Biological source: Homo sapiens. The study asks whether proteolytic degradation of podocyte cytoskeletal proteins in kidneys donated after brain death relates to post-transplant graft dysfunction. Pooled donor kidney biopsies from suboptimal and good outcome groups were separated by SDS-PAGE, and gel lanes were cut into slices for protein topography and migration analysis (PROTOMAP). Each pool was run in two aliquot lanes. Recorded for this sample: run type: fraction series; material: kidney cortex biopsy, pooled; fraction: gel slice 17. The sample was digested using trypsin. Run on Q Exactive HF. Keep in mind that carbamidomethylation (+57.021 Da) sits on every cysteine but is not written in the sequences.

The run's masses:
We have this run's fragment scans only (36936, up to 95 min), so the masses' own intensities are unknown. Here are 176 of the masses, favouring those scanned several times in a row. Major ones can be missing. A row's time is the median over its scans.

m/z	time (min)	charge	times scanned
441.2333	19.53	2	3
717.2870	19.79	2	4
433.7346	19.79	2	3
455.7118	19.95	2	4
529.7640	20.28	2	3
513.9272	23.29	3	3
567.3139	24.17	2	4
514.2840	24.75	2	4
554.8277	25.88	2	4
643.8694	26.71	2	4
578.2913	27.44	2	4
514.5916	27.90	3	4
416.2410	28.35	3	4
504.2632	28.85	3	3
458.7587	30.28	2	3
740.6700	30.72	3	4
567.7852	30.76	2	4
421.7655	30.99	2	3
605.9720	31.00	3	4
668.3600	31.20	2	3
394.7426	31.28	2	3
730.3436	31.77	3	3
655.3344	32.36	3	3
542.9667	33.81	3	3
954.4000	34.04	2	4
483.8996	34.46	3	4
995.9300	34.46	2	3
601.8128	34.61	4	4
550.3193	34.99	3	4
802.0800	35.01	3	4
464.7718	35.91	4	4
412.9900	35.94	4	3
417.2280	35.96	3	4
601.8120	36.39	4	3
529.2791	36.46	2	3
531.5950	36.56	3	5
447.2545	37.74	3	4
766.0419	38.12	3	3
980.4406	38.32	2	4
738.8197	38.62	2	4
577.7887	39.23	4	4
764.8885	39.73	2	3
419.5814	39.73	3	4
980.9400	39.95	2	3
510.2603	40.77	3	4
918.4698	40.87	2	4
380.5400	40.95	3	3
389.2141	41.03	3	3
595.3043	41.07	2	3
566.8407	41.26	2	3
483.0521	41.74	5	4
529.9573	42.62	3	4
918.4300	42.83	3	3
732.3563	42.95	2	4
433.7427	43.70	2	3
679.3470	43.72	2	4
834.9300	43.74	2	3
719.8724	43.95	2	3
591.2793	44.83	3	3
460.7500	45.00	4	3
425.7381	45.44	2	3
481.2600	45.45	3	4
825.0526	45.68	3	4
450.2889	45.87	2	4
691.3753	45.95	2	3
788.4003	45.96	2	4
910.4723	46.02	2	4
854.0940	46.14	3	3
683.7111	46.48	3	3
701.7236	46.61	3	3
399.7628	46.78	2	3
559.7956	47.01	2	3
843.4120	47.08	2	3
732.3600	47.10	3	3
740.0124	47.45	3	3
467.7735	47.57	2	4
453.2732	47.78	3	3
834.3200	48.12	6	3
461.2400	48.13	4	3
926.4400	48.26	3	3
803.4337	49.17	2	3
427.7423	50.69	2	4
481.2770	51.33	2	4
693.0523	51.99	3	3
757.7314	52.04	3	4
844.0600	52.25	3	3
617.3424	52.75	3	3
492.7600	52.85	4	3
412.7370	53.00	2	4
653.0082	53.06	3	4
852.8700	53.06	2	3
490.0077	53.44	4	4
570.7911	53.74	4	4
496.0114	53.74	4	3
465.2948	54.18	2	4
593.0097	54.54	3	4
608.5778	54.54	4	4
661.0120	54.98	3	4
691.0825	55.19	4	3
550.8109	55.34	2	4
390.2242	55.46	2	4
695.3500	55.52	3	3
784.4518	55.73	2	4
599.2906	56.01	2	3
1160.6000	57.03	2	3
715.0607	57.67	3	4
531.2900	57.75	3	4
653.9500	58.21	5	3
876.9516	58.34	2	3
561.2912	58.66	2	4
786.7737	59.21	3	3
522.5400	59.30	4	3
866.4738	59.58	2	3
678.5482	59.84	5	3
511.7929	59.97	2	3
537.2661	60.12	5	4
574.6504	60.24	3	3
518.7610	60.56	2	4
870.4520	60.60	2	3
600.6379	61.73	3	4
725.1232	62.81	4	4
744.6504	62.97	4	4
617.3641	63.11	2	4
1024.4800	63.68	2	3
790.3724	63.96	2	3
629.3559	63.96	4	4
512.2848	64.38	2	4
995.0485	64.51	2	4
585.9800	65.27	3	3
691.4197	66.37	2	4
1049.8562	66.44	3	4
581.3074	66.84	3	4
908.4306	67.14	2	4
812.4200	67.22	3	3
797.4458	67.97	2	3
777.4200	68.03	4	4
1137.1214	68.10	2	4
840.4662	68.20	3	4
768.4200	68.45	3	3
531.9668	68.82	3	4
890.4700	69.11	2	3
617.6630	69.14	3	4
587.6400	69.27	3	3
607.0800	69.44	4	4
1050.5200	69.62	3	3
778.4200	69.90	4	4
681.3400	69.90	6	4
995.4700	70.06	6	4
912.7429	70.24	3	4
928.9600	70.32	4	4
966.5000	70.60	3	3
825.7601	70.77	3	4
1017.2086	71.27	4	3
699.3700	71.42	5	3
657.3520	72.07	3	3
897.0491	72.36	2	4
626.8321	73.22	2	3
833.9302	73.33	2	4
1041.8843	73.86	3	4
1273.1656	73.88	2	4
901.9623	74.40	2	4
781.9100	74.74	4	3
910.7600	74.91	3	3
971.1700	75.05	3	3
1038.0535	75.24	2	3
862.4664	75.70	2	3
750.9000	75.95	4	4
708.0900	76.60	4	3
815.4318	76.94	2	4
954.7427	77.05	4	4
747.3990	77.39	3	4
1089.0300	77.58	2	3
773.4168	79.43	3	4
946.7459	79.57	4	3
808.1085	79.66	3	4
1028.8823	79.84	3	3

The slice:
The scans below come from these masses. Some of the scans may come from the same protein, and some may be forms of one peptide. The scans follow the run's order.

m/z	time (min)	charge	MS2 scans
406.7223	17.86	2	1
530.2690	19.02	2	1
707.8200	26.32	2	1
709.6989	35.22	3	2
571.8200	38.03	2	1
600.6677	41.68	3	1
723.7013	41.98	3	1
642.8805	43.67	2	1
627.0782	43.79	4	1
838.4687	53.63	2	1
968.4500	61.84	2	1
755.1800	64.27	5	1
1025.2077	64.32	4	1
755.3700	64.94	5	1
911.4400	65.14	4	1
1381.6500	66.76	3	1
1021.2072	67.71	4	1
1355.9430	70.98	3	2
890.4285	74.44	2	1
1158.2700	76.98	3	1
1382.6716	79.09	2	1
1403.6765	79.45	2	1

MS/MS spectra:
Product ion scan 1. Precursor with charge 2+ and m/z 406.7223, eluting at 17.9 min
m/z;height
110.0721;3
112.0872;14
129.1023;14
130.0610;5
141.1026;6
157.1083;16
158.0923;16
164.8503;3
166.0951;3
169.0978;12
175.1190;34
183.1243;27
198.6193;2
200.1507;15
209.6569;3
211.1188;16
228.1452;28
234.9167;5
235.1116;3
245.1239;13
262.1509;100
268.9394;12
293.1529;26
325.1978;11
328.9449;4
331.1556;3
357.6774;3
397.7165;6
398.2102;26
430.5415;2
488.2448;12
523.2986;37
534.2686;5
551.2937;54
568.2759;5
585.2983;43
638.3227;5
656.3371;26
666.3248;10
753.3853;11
Peaks accounted for: [(175.1190, "y1"), (262.1509, "y2"), (488.2448, "y4"), (585.2983, "y5"), (293.1529, "y5++"), (656.3371, "y6"), (228.1452, "b2"), (325.1978, "b3"), (551.2937, "b5"), (638.3227, "b6"), (157.1083, "y1-H2O"), (158.0923, "y1-NH3"), (245.1239, "y2-NH3"), (568.2759, "y5-NH3"), (211.1188, "b2-NH3"), (534.2686, "b5-NH3"), (200.1507, "a2"), (523.2986, "a5"), (397.7165, "precursor-H2O++"), (398.2102, "precursor-NH3++"), (141.1026, "internal AP-CO"), (169.0978, "internal AP"), (112.0872, "R-NH3 immonium")]
Suggested sequence: RAPPESR
Posterior probability: 99%

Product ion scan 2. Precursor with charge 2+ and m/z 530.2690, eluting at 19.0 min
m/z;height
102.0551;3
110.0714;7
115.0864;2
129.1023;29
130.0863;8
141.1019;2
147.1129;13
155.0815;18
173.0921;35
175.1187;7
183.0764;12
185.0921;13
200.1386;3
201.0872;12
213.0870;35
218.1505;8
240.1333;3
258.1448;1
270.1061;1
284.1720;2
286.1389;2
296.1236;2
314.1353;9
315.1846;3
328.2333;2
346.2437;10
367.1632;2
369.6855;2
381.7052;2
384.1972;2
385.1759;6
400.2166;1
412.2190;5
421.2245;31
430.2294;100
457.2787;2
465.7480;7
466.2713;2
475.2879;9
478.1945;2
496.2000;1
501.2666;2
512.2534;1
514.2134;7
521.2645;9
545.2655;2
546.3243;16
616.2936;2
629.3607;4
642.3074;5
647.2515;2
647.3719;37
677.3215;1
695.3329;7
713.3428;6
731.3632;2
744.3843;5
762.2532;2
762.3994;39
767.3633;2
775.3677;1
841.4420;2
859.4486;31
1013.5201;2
Peaks accounted for: [(147.1129, "y1"), (218.1505, "y2"), (346.2437, "y3"), (475.2879, "y4"), (546.3243, "y5"), (647.3719, "y6"), (762.3994, "y7"), (381.7052, "y7++"), (859.4486, "y8"), (430.2294, "y8++"), (465.7480, "y9++"), (201.0872, "b2"), (514.2134, "b5"), (129.1023, "y1-H2O"), (130.0863, "y1-NH3"), (200.1386, "y2-H2O"), (328.2333, "y3-H2O"), (457.2787, "y4-H2O"), (629.3607, "y6-H2O"), (315.1846, "y6-H2O++"), (744.3843, "y7-H2O"), (841.4420, "y8-H2O"), (421.2245, "y8-H2O++"), (183.0764, "b2-H2O"), (496.2000, "b5-H2O"), (102.0551, "a1"), (173.0921, "a2"), (521.2645, "precursor-H2O++"), (185.0921, "internal PD-CO"), (213.0870, "internal PD"), (240.1333, "internal EK-H2O"), (258.1448, "internal EK"), (296.1236, "internal PDT-H2O"), (314.1353, "internal PDT"), (400.2166, "internal AEKA"), (642.3074, "internal PDTAEK")]
Suggested sequence: EAPDTAEKAK
Posterior probability: 99%

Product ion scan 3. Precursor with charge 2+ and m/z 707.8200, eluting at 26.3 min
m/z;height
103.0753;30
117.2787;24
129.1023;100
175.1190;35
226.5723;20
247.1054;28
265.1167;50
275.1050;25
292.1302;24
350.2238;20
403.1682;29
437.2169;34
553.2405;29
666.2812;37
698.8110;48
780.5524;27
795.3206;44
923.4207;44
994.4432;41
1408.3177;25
Peaks accounted for: [(175.1190, "y1"), (437.2169, "y3"), (666.2812, "y5"), (795.3206, "y6"), (923.4207, "y7"), (994.4432, "y8"), (553.2405, "y9-NH3++"), (275.1050, "b2-H2O"), (403.1682, "b3-H2O"), (265.1167, "a2"), (698.8110, "precursor-H2O++"), (292.1302, "internal YQ")]
Suggested sequence: EYQAKENDFDR
Posterior probability: 90%

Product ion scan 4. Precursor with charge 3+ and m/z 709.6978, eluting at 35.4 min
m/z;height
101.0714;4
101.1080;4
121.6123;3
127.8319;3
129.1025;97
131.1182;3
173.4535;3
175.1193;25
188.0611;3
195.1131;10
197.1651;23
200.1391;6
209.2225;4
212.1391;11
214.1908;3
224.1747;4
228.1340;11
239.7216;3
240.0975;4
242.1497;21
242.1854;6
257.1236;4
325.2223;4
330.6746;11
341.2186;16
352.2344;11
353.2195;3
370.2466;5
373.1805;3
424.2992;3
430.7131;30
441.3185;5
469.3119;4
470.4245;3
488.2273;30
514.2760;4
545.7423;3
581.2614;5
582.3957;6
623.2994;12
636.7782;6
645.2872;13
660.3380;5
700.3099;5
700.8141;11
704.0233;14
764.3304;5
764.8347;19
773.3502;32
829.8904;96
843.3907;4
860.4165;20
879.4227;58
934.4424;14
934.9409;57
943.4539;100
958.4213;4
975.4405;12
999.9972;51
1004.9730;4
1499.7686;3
Peaks accounted for: [(175.1193, "y1"), (660.3380, "y5"), (330.6746, "y5++"), (860.4165, "y7"), (430.7131, "y7++"), (975.4405, "y8"), (488.2273, "y8++"), (545.7423, "y9++"), (581.2614, "y10++"), (645.2872, "y11++"), (773.3502, "y13++"), (829.8904, "y14++"), (879.4227, "y15++"), (943.4539, "y16++"), (999.9972, "y17++"), (242.1854, "b2"), (370.2466, "b3"), (469.3119, "b4"), (582.3957, "b5"), (514.2760, "y4-NH3"), (843.3907, "y7-NH3"), (958.4213, "y8-NH3"), (636.7782, "y11-NH3++"), (700.3099, "y12-H2O++"), (700.8141, "y12-NH3++"), (764.3304, "y13-H2O++"), (764.8347, "y13-NH3++"), (934.4424, "y16-H2O++"), (934.9409, "y16-NH3++"), (224.1747, "b2-H2O"), (352.2344, "b3-H2O"), (353.2195, "b3-NH3"), (101.1080, "a1"), (214.1908, "a2"), (441.3185, "a4"), (704.0233, "precursor-NH3+++"), (200.1391, "internal QV-CO"), (228.1340, "internal QV"), (242.1497, "internal IQ"), (257.1236, "internal QQ"), (341.2186, "internal IQV"), (101.0714, "Q immonium")]
Suggested sequence: KIQVLQQQADDAEERAER
Posterior probability: 99%

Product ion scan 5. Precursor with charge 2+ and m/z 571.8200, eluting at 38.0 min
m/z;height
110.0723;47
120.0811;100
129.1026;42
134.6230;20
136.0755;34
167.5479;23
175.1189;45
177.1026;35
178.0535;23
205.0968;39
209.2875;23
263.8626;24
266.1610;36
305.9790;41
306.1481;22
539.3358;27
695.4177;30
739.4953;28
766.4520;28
Peaks accounted for: [(539.3358, "y5"), (695.4177, "y7"), (766.4520, "y8"), (205.0968, "b2"), (306.1481, "b3"), (129.1026, "y1-H2O"), (266.1610, "y2-H2O"), (177.1026, "a2"), (110.0723, "H immonium"), (120.0811, "F immonium")]
Suggested sequence: GFTAAGVLAAHK
Posterior probability: 90%

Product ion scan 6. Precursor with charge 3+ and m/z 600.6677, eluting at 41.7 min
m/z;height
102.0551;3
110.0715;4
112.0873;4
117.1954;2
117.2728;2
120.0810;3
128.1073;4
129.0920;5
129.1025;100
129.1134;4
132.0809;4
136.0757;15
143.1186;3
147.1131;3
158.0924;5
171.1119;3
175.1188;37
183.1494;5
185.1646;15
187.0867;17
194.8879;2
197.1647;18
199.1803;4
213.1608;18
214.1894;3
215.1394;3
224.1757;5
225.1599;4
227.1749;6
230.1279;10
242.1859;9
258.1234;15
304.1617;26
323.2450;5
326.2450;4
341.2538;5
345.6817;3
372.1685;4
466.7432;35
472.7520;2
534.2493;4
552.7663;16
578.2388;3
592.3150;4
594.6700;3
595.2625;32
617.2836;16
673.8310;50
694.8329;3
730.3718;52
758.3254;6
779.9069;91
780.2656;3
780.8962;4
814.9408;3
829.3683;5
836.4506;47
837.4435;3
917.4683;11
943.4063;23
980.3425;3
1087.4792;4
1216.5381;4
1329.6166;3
Peaks accounted for: [(175.1188, "y1"), (304.1617, "y2"), (534.2493, "y4"), (345.6817, "y5++"), (466.7432, "y7++"), (552.7663, "y9++"), (617.2836, "y10++"), (673.8310, "y11++"), (730.3718, "y12++"), (779.9069, "y13++"), (836.4506, "y14++"), (242.1859, "b2"), (341.2538, "b3"), (158.0924, "y1-NH3"), (1216.5381, "y10-NH3"), (1329.6166, "y11-NH3"), (224.1757, "b2-H2O"), (225.1599, "b2-NH3"), (323.2450, "b3-H2O"), (214.1894, "a2"), (185.1646, "internal LV-CO"), (199.1803, "internal II-CO"), (213.1608, "internal LV"), (227.1749, "internal II"), (326.2450, "internal LVI"), (102.0551, "E immonium"), (112.0873, "R-NH3 immonium"), (129.1134, "R immonium")]
Suggested sequence: KLVIIEGDLERTEER
Posterior probability: 99%
Likely also present: AWNAYPYCR, charge 2, m/z 600.77; its peaks: b2 258.1234, b3 372.1685, y4 595.2625, y5 758.3254, y6 829.3683, y7 943.4063

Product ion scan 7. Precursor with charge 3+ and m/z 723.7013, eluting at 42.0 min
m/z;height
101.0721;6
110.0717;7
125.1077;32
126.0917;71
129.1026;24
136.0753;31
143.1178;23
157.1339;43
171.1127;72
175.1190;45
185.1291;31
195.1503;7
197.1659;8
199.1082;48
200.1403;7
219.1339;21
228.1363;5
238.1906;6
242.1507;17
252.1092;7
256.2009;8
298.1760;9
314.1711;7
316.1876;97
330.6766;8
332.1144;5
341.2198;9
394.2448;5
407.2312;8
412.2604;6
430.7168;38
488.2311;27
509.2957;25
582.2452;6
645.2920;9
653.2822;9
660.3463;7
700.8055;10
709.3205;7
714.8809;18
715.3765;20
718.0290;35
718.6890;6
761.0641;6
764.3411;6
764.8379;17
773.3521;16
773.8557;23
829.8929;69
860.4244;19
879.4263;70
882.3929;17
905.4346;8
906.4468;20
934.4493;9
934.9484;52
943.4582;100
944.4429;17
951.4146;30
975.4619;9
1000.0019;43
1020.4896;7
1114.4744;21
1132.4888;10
Against scan 4, this peptide measures about 42.01 Da heavier. Recurring here: that scan's y8, y8++, y11++, y13++, y14++, y15++, y16++ and y17++. Shifted by that mass: scan 4's b3 to 412.2604.
Peaks accounted for: [(175.1190, "y1"), (660.3463, "y5"), (330.6766, "y5++"), (860.4244, "y7"), (430.7168, "y7++"), (975.4619, "y8"), (488.2311, "y8++"), (645.2920, "y11++"), (709.3205, "y12++"), (773.3521, "y13++"), (829.8929, "y14++"), (879.4263, "y15++"), (943.4582, "y16++"), (1000.0019, "y17++"), (171.1127, "b1"), (412.2604, "b3"), (700.8055, "y12-NH3++"), (764.3411, "y13-H2O++"), (764.8379, "y13-NH3++"), (934.4493, "y16-H2O++"), (934.9484, "y16-NH3++"), (394.2448, "b3-H2O"), (143.1178, "a1"), (256.2009, "a2"), (718.0290, "precursor-NH3+++"), (200.1403, "internal QV-CO"), (228.1363, "internal QV"), (242.1507, "internal IQ"), (341.2198, "internal IQV"), (101.0721, "Q immonium"), (773.8557, "y13++ M+1")]
Suggested sequence: [+42.0106]-KIQVLQQQADDAEERAER
Posterior probability: 90%

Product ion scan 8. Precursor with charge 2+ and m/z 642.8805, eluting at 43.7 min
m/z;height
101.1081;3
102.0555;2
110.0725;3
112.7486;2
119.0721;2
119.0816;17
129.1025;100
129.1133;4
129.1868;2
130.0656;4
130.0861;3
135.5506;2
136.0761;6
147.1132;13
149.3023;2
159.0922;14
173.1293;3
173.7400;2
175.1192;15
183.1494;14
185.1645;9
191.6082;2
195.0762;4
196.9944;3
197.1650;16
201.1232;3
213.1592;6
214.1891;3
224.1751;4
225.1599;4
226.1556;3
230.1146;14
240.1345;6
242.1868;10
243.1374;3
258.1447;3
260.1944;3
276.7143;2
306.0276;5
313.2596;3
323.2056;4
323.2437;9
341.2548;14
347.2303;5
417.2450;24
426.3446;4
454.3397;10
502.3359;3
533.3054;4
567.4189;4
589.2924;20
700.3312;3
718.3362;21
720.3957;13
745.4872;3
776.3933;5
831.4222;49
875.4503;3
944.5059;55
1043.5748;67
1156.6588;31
Against scan 6, the neutral mass is about 515.23 Da lighter. The peaks in common include scan 6's b2, b3 and y1.
Peaks accounted for: [(175.1192, "y1"), (417.2450, "y3"), (589.2924, "y5"), (718.3362, "y6"), (831.4222, "y7"), (944.5059, "y8"), (1043.5748, "y9"), (1156.6588, "y10"), (242.1868, "b2"), (341.2548, "b3"), (454.3397, "b4"), (567.4189, "b5"), (700.3312, "y6-H2O"), (224.1751, "b2-H2O"), (225.1599, "b2-NH3"), (323.2437, "b3-H2O"), (101.1081, "a1"), (214.1891, "a2"), (313.2596, "a3"), (426.3446, "a4"), (185.1645, "internal LV-CO"), (213.1592, "internal LV"), (102.0555, "E immonium"), (129.1133, "R immonium")]
Suggested sequence: KLVIIEGDLER
Posterior probability: 99%

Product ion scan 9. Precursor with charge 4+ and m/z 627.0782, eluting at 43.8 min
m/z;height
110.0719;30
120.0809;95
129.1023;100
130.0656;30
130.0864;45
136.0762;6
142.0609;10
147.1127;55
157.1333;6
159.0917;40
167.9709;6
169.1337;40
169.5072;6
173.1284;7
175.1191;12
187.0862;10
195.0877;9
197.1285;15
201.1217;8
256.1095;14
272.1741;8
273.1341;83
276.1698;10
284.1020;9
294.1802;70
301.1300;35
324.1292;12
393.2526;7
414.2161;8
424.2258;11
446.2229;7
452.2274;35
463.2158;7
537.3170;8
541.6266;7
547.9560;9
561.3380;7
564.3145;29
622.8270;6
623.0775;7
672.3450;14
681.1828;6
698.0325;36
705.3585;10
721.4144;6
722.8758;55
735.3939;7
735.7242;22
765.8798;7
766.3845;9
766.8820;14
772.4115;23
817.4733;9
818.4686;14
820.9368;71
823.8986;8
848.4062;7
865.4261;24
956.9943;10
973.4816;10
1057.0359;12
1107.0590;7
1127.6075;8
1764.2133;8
Peaks accounted for: [(147.1127, "y1"), (294.1802, "y2"), (393.2526, "y3"), (197.1285, "y3++"), (561.3380, "y5"), (1127.6075, "y10"), (564.3145, "y10++"), (672.3450, "y12++"), (722.8758, "y13++"), (772.4115, "y14++"), (820.9368, "y15++"), (698.0325, "y19+++"), (735.7242, "y20+++"), (301.1300, "b2"), (414.2161, "b3"), (865.4261, "b7"), (1057.0359, "b19++"), (129.1023, "y1-H2O"), (130.0864, "y1-NH3"), (276.1698, "y2-H2O"), (973.4816, "y18-H2O++"), (284.1020, "b2-NH3"), (848.4062, "b7-NH3"), (273.1341, "a2"), (622.8270, "precursor-NH3++++"), (173.1284, "internal VT-CO"), (195.0877, "internal GH"), (201.1217, "internal VT"), (324.1292, "internal EGH"), (452.2274, "internal KEGH"), (110.0719, "H immonium"), (120.0809, "F immonium"), (159.0917, "W immonium"), (623.0775, "precursor-NH3++++ M+1")]
Suggested sequence: NWLKEGHPVTSEPSRPEPAVFK
Posterior probability: 99%

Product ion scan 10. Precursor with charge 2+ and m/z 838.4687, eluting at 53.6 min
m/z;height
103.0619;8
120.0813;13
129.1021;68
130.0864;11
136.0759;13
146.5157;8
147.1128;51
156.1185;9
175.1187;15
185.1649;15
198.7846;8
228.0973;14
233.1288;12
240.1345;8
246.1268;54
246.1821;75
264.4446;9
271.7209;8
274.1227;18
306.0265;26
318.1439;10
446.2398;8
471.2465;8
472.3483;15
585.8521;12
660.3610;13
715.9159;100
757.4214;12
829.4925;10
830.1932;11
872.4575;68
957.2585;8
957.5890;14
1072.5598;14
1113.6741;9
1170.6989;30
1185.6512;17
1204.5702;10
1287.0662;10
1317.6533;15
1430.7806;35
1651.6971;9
Peaks accounted for: [(147.1128, "y1"), (246.1821, "y2"), (472.3483, "y4"), (829.4925, "y7"), (957.5890, "y8"), (1113.6741, "y10"), (1170.6989, "y11"), (585.8521, "y11++"), (715.9159, "y13++"), (1204.5702, "b12"), (1317.6533, "b13"), (129.1021, "y1-H2O"), (130.0864, "y1-NH3"), (757.4214, "y14-H2O++"), (228.0973, "b3-H2O"), (318.1439, "internal PYG"), (136.0759, "Y immonium")]
Suggested sequence: GSTPYGGVKLEDLIVK
Posterior probability: 99%

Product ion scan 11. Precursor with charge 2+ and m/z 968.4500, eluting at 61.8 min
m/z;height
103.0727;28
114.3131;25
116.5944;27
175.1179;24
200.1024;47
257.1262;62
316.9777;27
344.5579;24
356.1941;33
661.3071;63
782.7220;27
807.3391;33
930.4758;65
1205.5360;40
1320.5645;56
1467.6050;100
Peaks accounted for: [(175.1179, "y1"), (661.3071, "y5"), (930.4758, "y8"), (1205.5360, "y10"), (1320.5645, "y11"), (1467.6050, "y12"), (200.1024, "b2"), (257.1262, "b3"), (356.1941, "b4")]
Suggested sequence: AQGVLFDCDGVLWNGER
Posterior probability: 90%

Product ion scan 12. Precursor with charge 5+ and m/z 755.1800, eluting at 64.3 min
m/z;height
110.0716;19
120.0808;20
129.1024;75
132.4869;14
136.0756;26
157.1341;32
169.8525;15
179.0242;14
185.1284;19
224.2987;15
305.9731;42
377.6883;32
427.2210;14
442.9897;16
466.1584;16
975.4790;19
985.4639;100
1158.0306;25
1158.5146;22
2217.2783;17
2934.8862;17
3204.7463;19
Peaks accounted for: [(985.4639, "y16++"), (1158.0306, "y19++"), (377.6883, "b7++"), (427.2210, "b8++"), (157.1341, "internal AL-CO"), (185.1284, "internal AL"), (110.0716, "H immonium"), (120.0808, "F immonium"), (136.0756, "Y immonium")]
Suggested sequence: KGVTACHVALAAYLCGKPDVAVYDGSWSEWFRR as its M+2 isotope
Posterior probability: 60%

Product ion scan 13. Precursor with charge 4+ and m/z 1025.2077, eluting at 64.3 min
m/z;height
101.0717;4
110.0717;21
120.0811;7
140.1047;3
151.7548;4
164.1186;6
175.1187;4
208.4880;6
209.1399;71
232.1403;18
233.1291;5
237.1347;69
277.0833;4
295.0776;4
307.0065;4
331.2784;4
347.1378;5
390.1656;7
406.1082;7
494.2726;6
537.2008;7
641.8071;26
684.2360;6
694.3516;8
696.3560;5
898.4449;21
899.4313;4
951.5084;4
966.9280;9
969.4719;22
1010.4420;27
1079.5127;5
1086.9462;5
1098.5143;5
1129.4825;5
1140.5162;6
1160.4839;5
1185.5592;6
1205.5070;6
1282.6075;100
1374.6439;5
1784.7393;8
Peaks accounted for: [(175.1187, "y1"), (232.1403, "y2"), (494.2726, "y4"), (694.3516, "y6"), (898.4449, "y8"), (969.4719, "y9"), (1098.5143, "y10"), (1185.5592, "y11"), (1282.6075, "y12"), (641.8071, "y12++"), (237.1347, "b2"), (696.3560, "b7"), (966.9280, "b17++"), (1010.4420, "b18++"), (1140.5162, "b20++"), (209.1399, "a2"), (277.0833, "internal EM[+15.9949]"), (295.0776, "internal M[+15.9949]M[+15.9949]"), (390.1656, "internal PYE"), (537.2008, "internal PYEM[+15.9949]"), (684.2360, "internal PYEM[+15.9949]M[+15.9949]"), (110.0717, "H immonium"), (120.0811, "F immonium")]
Suggested sequence: HVPGASFFDIEECRDTASPYEM[+15.9949]M[+15.9949]LPSEAGFAEYVGR
Posterior probability: 90%

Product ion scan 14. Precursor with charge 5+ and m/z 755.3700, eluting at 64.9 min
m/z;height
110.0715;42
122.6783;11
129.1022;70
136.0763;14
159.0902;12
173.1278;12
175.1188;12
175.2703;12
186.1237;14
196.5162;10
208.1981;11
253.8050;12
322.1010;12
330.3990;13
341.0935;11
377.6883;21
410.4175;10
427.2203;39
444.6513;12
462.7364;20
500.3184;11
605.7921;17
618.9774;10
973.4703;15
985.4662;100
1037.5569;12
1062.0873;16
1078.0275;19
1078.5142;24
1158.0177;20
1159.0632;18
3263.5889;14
Peaks accounted for: [(175.1188, "y1"), (605.7921, "y9++"), (985.4662, "y16++"), (1078.0275, "y18++"), (186.1237, "b2"), (377.6883, "b7++"), (427.2203, "b8++"), (462.7364, "b9++"), (1037.5569, "b10"), (110.0715, "H immonium"), (136.0763, "Y immonium"), (159.0902, "W immonium")]
Suggested sequence: KGVTACHVALAAYLCGKPDVAVYDGSWSEWFRR as its M+3 isotope
Posterior probability: 90%

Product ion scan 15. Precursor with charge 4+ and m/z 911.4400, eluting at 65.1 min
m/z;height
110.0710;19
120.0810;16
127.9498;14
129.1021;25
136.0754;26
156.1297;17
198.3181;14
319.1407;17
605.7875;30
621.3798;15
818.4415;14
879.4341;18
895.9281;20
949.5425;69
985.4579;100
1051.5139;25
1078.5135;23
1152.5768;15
Peaks accounted for: [(605.7875, "y9++"), (879.4341, "y14++"), (985.4579, "y16++"), (129.1021, "a2"), (110.0710, "H immonium"), (120.0810, "F immonium"), (136.0754, "Y immonium")]
Suggested sequence: GVTACHVALAAYLCGKPDVAVYDGSWSEWFRR as its M+1 isotope
Posterior probability: 60%

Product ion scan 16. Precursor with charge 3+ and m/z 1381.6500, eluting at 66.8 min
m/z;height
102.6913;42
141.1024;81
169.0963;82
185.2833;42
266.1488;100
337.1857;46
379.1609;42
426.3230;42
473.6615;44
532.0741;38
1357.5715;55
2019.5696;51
Peaks accounted for: [(169.0963, "b2"), (266.1488, "b3"), (337.1857, "b4"), (141.1024, "a2"), (379.1609, "internal SYQ")]
Suggested sequence: APPAPGPASGGSGEVDELFDVKNAFYIGSYQQCINEAQR as its M+3 isotope
Posterior probability: 10%
Could also be: APPAPGPASGGSGEVDELFDVKN[+0.9840]AFYIGSYQQCINEAQR as its M+2 isotope [10%]; APPAPGPASGGSGEVDELFDVKNAFYIGSYQQCIN[+0.9840]EAQR as its M+2 isotope [10%]

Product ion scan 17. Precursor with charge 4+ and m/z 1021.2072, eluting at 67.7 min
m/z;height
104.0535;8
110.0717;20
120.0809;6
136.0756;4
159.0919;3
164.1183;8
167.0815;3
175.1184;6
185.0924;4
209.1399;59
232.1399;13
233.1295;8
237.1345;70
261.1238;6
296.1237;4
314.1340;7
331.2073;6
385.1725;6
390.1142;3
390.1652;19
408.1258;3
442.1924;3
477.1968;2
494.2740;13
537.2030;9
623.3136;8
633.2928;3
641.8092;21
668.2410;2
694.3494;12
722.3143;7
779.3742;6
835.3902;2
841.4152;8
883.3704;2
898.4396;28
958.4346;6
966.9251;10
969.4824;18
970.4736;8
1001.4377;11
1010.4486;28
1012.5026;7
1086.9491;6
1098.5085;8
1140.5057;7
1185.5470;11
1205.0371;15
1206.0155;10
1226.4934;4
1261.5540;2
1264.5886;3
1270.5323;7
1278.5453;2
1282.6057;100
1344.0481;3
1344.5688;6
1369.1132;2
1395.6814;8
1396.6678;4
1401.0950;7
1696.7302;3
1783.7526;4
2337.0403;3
Compared with scan 13, the neutral mass is about 16.00 Da lighter. Shared peaks include scan 13's y4, y6, y8, y9, y10, y11, y12 and y12++.
Peaks accounted for: [(175.1184, "y1"), (232.1399, "y2"), (331.2073, "y3"), (494.2740, "y4"), (623.3136, "y5"), (694.3494, "y6"), (841.4152, "y7"), (898.4396, "y8"), (969.4824, "y9"), (1098.5085, "y10"), (1185.5470, "y11"), (1282.6057, "y12"), (641.8092, "y12++"), (1395.6814, "y13"), (237.1345, "b2"), (958.4346, "b9"), (966.9251, "b17++"), (1010.4486, "b18++"), (1140.5057, "b20++"), (1205.0371, "b21++"), (1278.5453, "b22++"), (1344.0481, "b23++"), (1264.5886, "y12-H2O"), (633.2928, "y12-NH3++"), (1001.4377, "b18-H2O++"), (209.1399, "a2"), (167.0815, "internal SP-H2O"), (185.0924, "internal SP"), (233.1295, "internal PY-CO"), (261.1238, "internal PY"), (296.1237, "internal PSE-H2O"), (314.1340, "internal PSE"), (385.1725, "internal PSEA"), (390.1142, "internal EM[+15.9949]M-H2O"), (390.1652, "internal PYE"), (408.1258, "internal EM[+15.9949]M"), (442.1924, "internal PSEAG"), (477.1968, "internal SPYE"), (537.2030, "internal PYEM[+15.9949]"), (668.2410, "internal PYEM[+15.9949]M"), (104.0535, "M immonium"), (110.0717, "H immonium"), (120.0809, "F immonium"), (136.0756, "Y immonium")]
Suggested sequence: HVPGASFFDIEECRDTASPYEM[+15.9949]MLPSEAGFAEYVGR
Posterior probability: 60%
Could also be: HVPGASFFDIEECRDTASPYEMM[+15.9949]LPSEAGFAEYVGR [40%]

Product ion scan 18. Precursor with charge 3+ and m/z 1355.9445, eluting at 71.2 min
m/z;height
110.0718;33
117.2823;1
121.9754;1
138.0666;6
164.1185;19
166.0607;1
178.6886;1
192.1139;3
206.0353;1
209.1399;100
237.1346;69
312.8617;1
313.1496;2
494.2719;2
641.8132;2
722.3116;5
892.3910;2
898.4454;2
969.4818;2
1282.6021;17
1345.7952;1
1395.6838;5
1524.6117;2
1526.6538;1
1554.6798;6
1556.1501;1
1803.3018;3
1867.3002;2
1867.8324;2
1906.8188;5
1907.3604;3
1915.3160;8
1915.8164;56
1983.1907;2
Compared with scan 13, the neutral mass is about 31.99 Da lighter. Recurring here: scan 13's b2, y4, y8, y9, y12 and y12++.
Peaks accounted for: [(494.2719, "y4"), (898.4454, "y8"), (969.4818, "y9"), (1282.6021, "y12"), (641.8132, "y12++"), (1395.6838, "y13"), (1554.6798, "y27++"), (1915.3160, "y34++"), (237.1346, "b2"), (1906.8188, "y34-NH3++"), (1915.8164, "b17-NH3"), (209.1399, "a2"), (313.1496, "internal PGAS"), (110.0718, "H immonium")]
Suggested sequence: HVPGASFFDIEECRDTASPYEMMLPSEAGFAEYVGR
Posterior probability: 60%

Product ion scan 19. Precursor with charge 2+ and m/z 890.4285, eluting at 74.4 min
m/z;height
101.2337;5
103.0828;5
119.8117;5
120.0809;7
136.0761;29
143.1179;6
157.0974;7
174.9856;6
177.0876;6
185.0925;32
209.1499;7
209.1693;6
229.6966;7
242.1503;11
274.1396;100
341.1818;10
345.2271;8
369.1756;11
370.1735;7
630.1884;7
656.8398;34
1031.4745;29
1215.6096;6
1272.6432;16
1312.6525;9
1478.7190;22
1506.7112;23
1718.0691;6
Peaks accounted for: [(177.0876, "y2"), (274.1396, "y3"), (1031.4745, "b8"), (1272.6432, "b10"), (1506.7112, "b12"), (1478.7190, "a12"), (157.0974, "internal PS-CO"), (185.0925, "internal PS"), (242.1503, "internal LQ"), (120.0809, "F immonium"), (136.0761, "Y immonium")]
Suggested sequence: [+42.0106]-ENDFDRLVLQYAPSA
Posterior probability: 35%

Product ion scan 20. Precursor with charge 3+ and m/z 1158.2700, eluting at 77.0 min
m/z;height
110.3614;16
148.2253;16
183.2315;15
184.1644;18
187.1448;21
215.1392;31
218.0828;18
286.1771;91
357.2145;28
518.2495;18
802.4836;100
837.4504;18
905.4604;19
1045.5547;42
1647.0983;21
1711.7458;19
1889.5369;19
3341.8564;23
Peaks accounted for: [(187.1448, "y3++"), (802.4836, "y7"), (215.1392, "b2"), (286.1771, "b3"), (357.2145, "b4")]
Suggested sequence: TLAAFPAEKESEWKGPFYFILGADPQFGLIK as its M+2 isotope
Posterior probability: 60%

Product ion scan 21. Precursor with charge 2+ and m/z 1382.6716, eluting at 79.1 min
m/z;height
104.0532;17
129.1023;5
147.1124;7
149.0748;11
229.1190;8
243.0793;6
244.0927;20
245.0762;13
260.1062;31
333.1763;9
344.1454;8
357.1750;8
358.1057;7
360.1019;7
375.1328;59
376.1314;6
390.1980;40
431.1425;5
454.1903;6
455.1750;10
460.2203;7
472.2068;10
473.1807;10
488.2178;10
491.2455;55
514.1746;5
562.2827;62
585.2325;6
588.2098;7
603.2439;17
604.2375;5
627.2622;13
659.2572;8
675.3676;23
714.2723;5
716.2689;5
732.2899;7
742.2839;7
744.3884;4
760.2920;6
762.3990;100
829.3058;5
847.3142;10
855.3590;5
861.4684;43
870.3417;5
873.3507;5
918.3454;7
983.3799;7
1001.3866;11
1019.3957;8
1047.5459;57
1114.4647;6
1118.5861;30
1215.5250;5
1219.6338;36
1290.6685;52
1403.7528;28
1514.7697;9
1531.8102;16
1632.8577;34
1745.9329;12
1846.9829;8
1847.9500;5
Peaks accounted for: [(147.1124, "y1"), (333.1763, "y3"), (390.1980, "y4"), (491.2455, "y5"), (562.2827, "y6"), (675.3676, "y7"), (762.3990, "y8"), (861.4684, "y9"), (1047.5459, "y10"), (1118.5861, "y11"), (1219.6338, "y12"), (1290.6685, "y13"), (1403.7528, "y14"), (1531.8102, "y15"), (1632.8577, "y16"), (1745.9329, "y17"), (1846.9829, "y18"), (260.1062, "b2"), (375.1328, "b3"), (488.2178, "b4"), (603.2439, "b5"), (732.2899, "b6"), (847.3142, "b7"), (918.3454, "b8"), (1019.3957, "b9"), (129.1023, "y1-H2O"), (744.3884, "y8-H2O"), (243.0793, "b2-NH3"), (358.1057, "b3-NH3"), (585.2325, "b5-H2O"), (714.2723, "b6-H2O"), (829.3058, "b7-H2O"), (1001.3866, "b9-H2O"), (1114.4647, "b10-H2O"), (1215.5250, "b11-H2O"), (460.2203, "a4"), (229.1190, "internal DL"), (244.0927, "internal QD"), (245.0762, "internal DE"), (344.1454, "internal DLD"), (357.1750, "internal QDL"), (360.1019, "internal DED"), (431.1425, "internal DEDA"), (472.2068, "internal QDLD"), (104.0532, "M immonium")]
Suggested sequence: MQDLDEDATLTQLATAWVSLATGGEK
Posterior probability: 99%

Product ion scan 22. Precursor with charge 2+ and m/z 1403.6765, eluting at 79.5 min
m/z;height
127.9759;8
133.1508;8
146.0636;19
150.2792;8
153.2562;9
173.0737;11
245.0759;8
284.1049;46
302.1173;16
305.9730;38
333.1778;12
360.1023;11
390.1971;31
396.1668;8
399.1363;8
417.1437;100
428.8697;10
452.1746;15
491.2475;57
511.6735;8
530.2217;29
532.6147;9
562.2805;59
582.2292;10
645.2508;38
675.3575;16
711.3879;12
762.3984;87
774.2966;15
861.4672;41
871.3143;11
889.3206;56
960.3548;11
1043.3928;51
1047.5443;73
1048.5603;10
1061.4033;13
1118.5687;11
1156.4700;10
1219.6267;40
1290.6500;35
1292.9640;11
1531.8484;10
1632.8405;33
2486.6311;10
Against scan 21, this peptide measures about 42.01 Da heavier. The peaks in common include that scan's y7, y8, y9, y10, y11, y12, y13 and y16. Moved by the same mass: scan 21's b2 to 302.1173, b3 to 417.1437, b4 to 530.2217, b5 to 645.2508, b6 to 774.2966.
Peaks accounted for: [(333.1778, "y3"), (390.1971, "y4"), (491.2475, "y5"), (562.2805, "y6"), (675.3575, "y7"), (762.3984, "y8"), (861.4672, "y9"), (1047.5443, "y10"), (1118.5687, "y11"), (1219.6267, "y12"), (1290.6500, "y13"), (1632.8405, "y16"), (302.1173, "b2"), (417.1437, "b3"), (530.2217, "b4"), (645.2508, "b5"), (774.2966, "b6"), (889.3206, "b7"), (960.3548, "b8"), (1061.4033, "b9"), (284.1049, "b2-H2O"), (399.1363, "b3-H2O"), (871.3143, "b7-H2O"), (1043.3928, "b9-H2O"), (1156.4700, "b10-H2O"), (146.0636, "a1"), (245.0759, "internal DE"), (360.1023, "internal DED")]
Suggested sequence: [+42.0106]-MQDLDEDATLTQLATAWVSLATGGEK
Posterior probability: 90%

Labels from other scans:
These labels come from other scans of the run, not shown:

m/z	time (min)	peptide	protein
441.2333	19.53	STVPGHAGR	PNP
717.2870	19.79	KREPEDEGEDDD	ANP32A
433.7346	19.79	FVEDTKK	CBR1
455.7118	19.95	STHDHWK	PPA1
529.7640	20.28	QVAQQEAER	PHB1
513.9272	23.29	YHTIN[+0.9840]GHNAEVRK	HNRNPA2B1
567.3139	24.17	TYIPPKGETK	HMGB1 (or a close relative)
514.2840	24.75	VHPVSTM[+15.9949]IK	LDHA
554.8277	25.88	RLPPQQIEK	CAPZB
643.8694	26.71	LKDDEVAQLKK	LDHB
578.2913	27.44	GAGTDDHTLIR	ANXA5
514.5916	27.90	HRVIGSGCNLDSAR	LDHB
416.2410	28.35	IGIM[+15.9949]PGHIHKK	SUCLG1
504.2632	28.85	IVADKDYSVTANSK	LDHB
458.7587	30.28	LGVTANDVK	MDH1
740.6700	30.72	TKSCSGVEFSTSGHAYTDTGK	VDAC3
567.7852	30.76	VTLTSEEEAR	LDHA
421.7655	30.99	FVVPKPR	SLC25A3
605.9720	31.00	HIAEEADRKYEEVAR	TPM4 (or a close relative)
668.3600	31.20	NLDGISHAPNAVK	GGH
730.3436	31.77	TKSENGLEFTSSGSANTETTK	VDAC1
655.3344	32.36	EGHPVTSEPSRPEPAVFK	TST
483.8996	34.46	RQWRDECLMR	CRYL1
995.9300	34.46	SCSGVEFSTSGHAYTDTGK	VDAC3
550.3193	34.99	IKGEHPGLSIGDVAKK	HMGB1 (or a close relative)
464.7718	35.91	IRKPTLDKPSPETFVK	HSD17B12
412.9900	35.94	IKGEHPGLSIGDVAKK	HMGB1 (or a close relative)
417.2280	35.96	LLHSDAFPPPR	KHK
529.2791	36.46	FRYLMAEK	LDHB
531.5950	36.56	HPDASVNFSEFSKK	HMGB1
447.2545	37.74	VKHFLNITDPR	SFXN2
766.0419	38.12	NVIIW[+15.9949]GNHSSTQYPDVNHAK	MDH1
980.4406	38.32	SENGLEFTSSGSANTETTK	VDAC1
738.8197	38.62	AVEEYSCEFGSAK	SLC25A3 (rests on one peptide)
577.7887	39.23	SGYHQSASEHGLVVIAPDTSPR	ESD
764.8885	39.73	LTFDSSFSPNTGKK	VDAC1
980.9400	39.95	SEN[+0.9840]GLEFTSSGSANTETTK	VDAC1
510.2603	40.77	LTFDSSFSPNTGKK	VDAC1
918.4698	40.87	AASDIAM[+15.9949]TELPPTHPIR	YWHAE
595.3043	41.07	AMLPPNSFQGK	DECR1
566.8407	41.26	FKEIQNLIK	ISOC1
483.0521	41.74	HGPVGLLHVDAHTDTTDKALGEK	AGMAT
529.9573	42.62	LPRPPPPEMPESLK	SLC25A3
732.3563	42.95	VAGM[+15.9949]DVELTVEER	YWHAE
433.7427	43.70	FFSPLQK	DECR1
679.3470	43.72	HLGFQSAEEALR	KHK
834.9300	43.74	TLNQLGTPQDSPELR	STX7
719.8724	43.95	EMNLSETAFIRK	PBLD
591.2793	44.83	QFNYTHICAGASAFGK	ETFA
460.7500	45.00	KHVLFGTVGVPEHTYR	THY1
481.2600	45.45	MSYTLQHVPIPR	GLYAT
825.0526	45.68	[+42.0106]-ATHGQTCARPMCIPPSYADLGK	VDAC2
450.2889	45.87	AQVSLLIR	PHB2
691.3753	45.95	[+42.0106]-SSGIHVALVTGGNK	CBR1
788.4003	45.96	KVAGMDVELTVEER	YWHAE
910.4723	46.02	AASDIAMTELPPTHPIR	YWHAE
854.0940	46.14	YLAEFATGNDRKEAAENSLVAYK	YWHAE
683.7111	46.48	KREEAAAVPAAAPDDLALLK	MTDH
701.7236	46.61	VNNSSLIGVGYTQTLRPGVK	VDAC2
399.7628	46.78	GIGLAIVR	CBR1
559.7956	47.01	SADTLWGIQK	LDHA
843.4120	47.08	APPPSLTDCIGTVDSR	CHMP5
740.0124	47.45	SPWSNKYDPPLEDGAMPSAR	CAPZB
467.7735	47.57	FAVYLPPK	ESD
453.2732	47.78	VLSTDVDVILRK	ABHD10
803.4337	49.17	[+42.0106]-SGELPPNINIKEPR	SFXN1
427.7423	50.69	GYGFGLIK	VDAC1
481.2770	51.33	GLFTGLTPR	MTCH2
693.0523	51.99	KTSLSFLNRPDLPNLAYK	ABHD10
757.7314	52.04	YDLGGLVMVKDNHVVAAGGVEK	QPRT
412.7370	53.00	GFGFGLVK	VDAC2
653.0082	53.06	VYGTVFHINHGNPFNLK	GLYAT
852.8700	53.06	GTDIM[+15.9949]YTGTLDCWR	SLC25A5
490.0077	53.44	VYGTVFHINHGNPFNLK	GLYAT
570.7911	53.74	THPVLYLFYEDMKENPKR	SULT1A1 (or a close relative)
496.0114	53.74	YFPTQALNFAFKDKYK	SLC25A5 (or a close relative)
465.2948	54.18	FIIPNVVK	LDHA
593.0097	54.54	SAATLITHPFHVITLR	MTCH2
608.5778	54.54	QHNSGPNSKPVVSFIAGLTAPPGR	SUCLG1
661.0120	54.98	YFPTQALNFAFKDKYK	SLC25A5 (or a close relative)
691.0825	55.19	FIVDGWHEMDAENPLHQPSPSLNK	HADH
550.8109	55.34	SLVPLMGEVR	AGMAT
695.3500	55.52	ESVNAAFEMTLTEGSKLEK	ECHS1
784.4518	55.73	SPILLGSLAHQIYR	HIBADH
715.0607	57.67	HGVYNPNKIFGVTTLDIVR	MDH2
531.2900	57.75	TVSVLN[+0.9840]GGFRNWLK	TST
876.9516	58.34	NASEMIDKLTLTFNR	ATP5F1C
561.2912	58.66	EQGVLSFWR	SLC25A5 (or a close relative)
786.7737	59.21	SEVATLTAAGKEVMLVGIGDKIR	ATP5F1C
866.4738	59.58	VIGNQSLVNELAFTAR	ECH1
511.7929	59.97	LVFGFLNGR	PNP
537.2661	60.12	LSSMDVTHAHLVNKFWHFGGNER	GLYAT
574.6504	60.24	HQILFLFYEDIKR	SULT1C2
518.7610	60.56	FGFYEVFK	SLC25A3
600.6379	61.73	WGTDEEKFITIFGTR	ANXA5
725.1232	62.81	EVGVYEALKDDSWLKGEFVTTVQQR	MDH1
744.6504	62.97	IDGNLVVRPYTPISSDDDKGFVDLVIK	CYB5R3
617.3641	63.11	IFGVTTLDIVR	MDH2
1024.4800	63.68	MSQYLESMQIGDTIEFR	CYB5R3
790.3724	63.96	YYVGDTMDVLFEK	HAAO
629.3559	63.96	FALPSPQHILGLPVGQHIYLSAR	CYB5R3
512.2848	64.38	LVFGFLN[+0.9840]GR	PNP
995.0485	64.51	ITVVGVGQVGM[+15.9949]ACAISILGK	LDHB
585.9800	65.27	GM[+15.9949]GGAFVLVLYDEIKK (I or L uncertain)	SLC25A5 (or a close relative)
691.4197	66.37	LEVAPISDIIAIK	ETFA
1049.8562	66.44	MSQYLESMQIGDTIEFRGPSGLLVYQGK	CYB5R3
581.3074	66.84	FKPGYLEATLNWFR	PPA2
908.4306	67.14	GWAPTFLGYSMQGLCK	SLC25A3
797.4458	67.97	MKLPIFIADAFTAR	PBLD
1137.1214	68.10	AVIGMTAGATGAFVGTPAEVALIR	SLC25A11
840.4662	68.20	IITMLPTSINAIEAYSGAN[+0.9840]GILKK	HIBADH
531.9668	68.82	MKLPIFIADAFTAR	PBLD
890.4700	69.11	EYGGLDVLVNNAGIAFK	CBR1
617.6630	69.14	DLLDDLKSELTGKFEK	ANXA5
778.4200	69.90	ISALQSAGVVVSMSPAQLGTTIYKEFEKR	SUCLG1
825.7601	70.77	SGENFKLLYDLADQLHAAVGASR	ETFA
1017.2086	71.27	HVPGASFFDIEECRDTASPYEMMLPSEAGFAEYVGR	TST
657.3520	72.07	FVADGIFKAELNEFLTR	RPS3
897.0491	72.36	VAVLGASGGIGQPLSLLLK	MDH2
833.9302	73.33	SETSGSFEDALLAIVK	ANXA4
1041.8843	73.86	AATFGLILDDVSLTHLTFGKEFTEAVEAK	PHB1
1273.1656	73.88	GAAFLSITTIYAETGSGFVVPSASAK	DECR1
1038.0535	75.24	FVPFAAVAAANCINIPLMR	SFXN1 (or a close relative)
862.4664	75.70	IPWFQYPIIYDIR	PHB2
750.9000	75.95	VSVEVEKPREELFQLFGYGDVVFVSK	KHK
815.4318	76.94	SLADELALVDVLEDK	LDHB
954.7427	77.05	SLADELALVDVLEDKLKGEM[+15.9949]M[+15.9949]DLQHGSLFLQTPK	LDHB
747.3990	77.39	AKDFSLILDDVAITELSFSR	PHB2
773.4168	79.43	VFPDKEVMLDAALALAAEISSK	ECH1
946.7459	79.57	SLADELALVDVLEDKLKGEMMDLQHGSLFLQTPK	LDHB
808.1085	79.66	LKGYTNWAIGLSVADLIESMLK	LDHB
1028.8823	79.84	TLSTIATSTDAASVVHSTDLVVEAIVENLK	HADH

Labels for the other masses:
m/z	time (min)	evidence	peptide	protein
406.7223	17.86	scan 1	RAPPESR	TST
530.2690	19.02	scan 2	EAPDTAEKAK	CCDC124
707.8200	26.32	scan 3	EYQAKENDFDR	COPE
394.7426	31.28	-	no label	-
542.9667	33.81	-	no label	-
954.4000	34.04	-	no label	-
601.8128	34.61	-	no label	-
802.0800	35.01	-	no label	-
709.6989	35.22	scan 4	KIQVLQQQADDAEERAER	TPM3 (or a close relative)
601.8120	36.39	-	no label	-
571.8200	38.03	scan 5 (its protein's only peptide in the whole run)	GFTAAGVLAAHK	PYCR1 (rests on one peptide)
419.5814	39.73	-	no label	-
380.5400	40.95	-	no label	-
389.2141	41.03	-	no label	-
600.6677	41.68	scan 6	KLVIIEGDLERTEER	TPM3 (or a close relative)
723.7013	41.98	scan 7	[+42.0106]-KIQVLQQQADDAEERAER	TPM3 (or a close relative)
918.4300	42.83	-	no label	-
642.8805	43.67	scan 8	KLVIIEGDLER	TPM3 (or a close relative)
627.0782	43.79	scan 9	NWLKEGHPVTSEPSRPEPAVFK	TST
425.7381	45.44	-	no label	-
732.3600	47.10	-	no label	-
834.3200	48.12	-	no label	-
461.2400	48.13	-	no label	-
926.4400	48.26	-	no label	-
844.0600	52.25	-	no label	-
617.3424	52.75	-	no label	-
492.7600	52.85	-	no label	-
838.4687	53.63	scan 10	GSTPYGGVKLEDLIVK	ACAT1
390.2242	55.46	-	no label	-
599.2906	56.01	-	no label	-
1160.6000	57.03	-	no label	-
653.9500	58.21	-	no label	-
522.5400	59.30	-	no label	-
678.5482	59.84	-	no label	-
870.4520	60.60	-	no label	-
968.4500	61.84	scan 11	AQGVLFDCDGVLWNGER	PDXP
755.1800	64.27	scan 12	KGVTACHVALAAYLCGKPDVAVYDGSWSEWFRR as its M+2 isotope (uncertain)	TST, if the peptide is right
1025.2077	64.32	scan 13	HVPGASFFDIEECRDTASPYEM[+15.9949]M[+15.9949]LPSEAGFAEYVGR	TST
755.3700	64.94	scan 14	KGVTACHVALAAYLCGKPDVAVYDGSWSEWFRR as its M+3 isotope	TST
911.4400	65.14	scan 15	GVTACHVALAAYLCGKPDVAVYDGSWSEWFRR as its M+1 isotope (uncertain)	TST, if the peptide is right
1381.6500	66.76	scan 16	APPAPGPASGGSGEVDELFDVKNAFYIGSYQQCINEAQR as its M+3 isotope (only a guess)	COPE, if the peptide is right
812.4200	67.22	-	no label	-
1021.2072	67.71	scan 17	HVPGASFFDIEECRDTASPYEM[+15.9949]MLPSEAGFAEYVGR (site uncertain)	TST
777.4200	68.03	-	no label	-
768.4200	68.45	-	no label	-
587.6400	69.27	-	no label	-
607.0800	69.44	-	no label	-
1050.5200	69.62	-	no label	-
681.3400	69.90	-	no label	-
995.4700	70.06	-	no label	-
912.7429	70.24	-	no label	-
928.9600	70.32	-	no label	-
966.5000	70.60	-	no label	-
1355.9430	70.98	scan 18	HVPGASFFDIEECRDTASPYEMMLPSEAGFAEYVGR (uncertain)	TST, if the peptide is right
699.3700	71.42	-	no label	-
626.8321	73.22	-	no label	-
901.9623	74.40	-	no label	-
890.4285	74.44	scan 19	[+42.0106]-ENDFDRLVLQYAPSA (only a guess)	COPE, if the peptide is right
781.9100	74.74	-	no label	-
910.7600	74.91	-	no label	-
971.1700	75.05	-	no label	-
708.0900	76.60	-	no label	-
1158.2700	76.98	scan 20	TLAAFPAEKESEWKGPFYFILGADPQFGLIK as its M+2 isotope (uncertain)	CPPED1, if the peptide is right
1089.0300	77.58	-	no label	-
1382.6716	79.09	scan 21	MQDLDEDATLTQLATAWVSLATGGEK	COPE
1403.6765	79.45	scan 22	[+42.0106]-MQDLDEDATLTQLATAWVSLATGGEK	COPE

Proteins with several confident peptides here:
- Scans 1, 9, 13, 14 and 17: 4 peptides of Thiosulfate sulfurtransferase (TST, Q16762). These scans cover residues 52-87, 133-154 and 250-288 of its 297 residues. Scans 12, 15 and 18 may belong here too.
- Scans 3, 21 and 22: 2 peptides of Coatomer subunit epsilon (COPE, O14579). These scans cover residues 172-197 and 289-299 of its 308 residues. Scans 16 and 19 may belong here too.
- Scans 4, 6, 7 and 8: 3 peptides of Isoform 2 of Tropomyosin alpha-3 chain (TPM3, P06753-2). These scans cover residues 13-30 and 132-146 of its 248 residues. Each could also come from a close relative.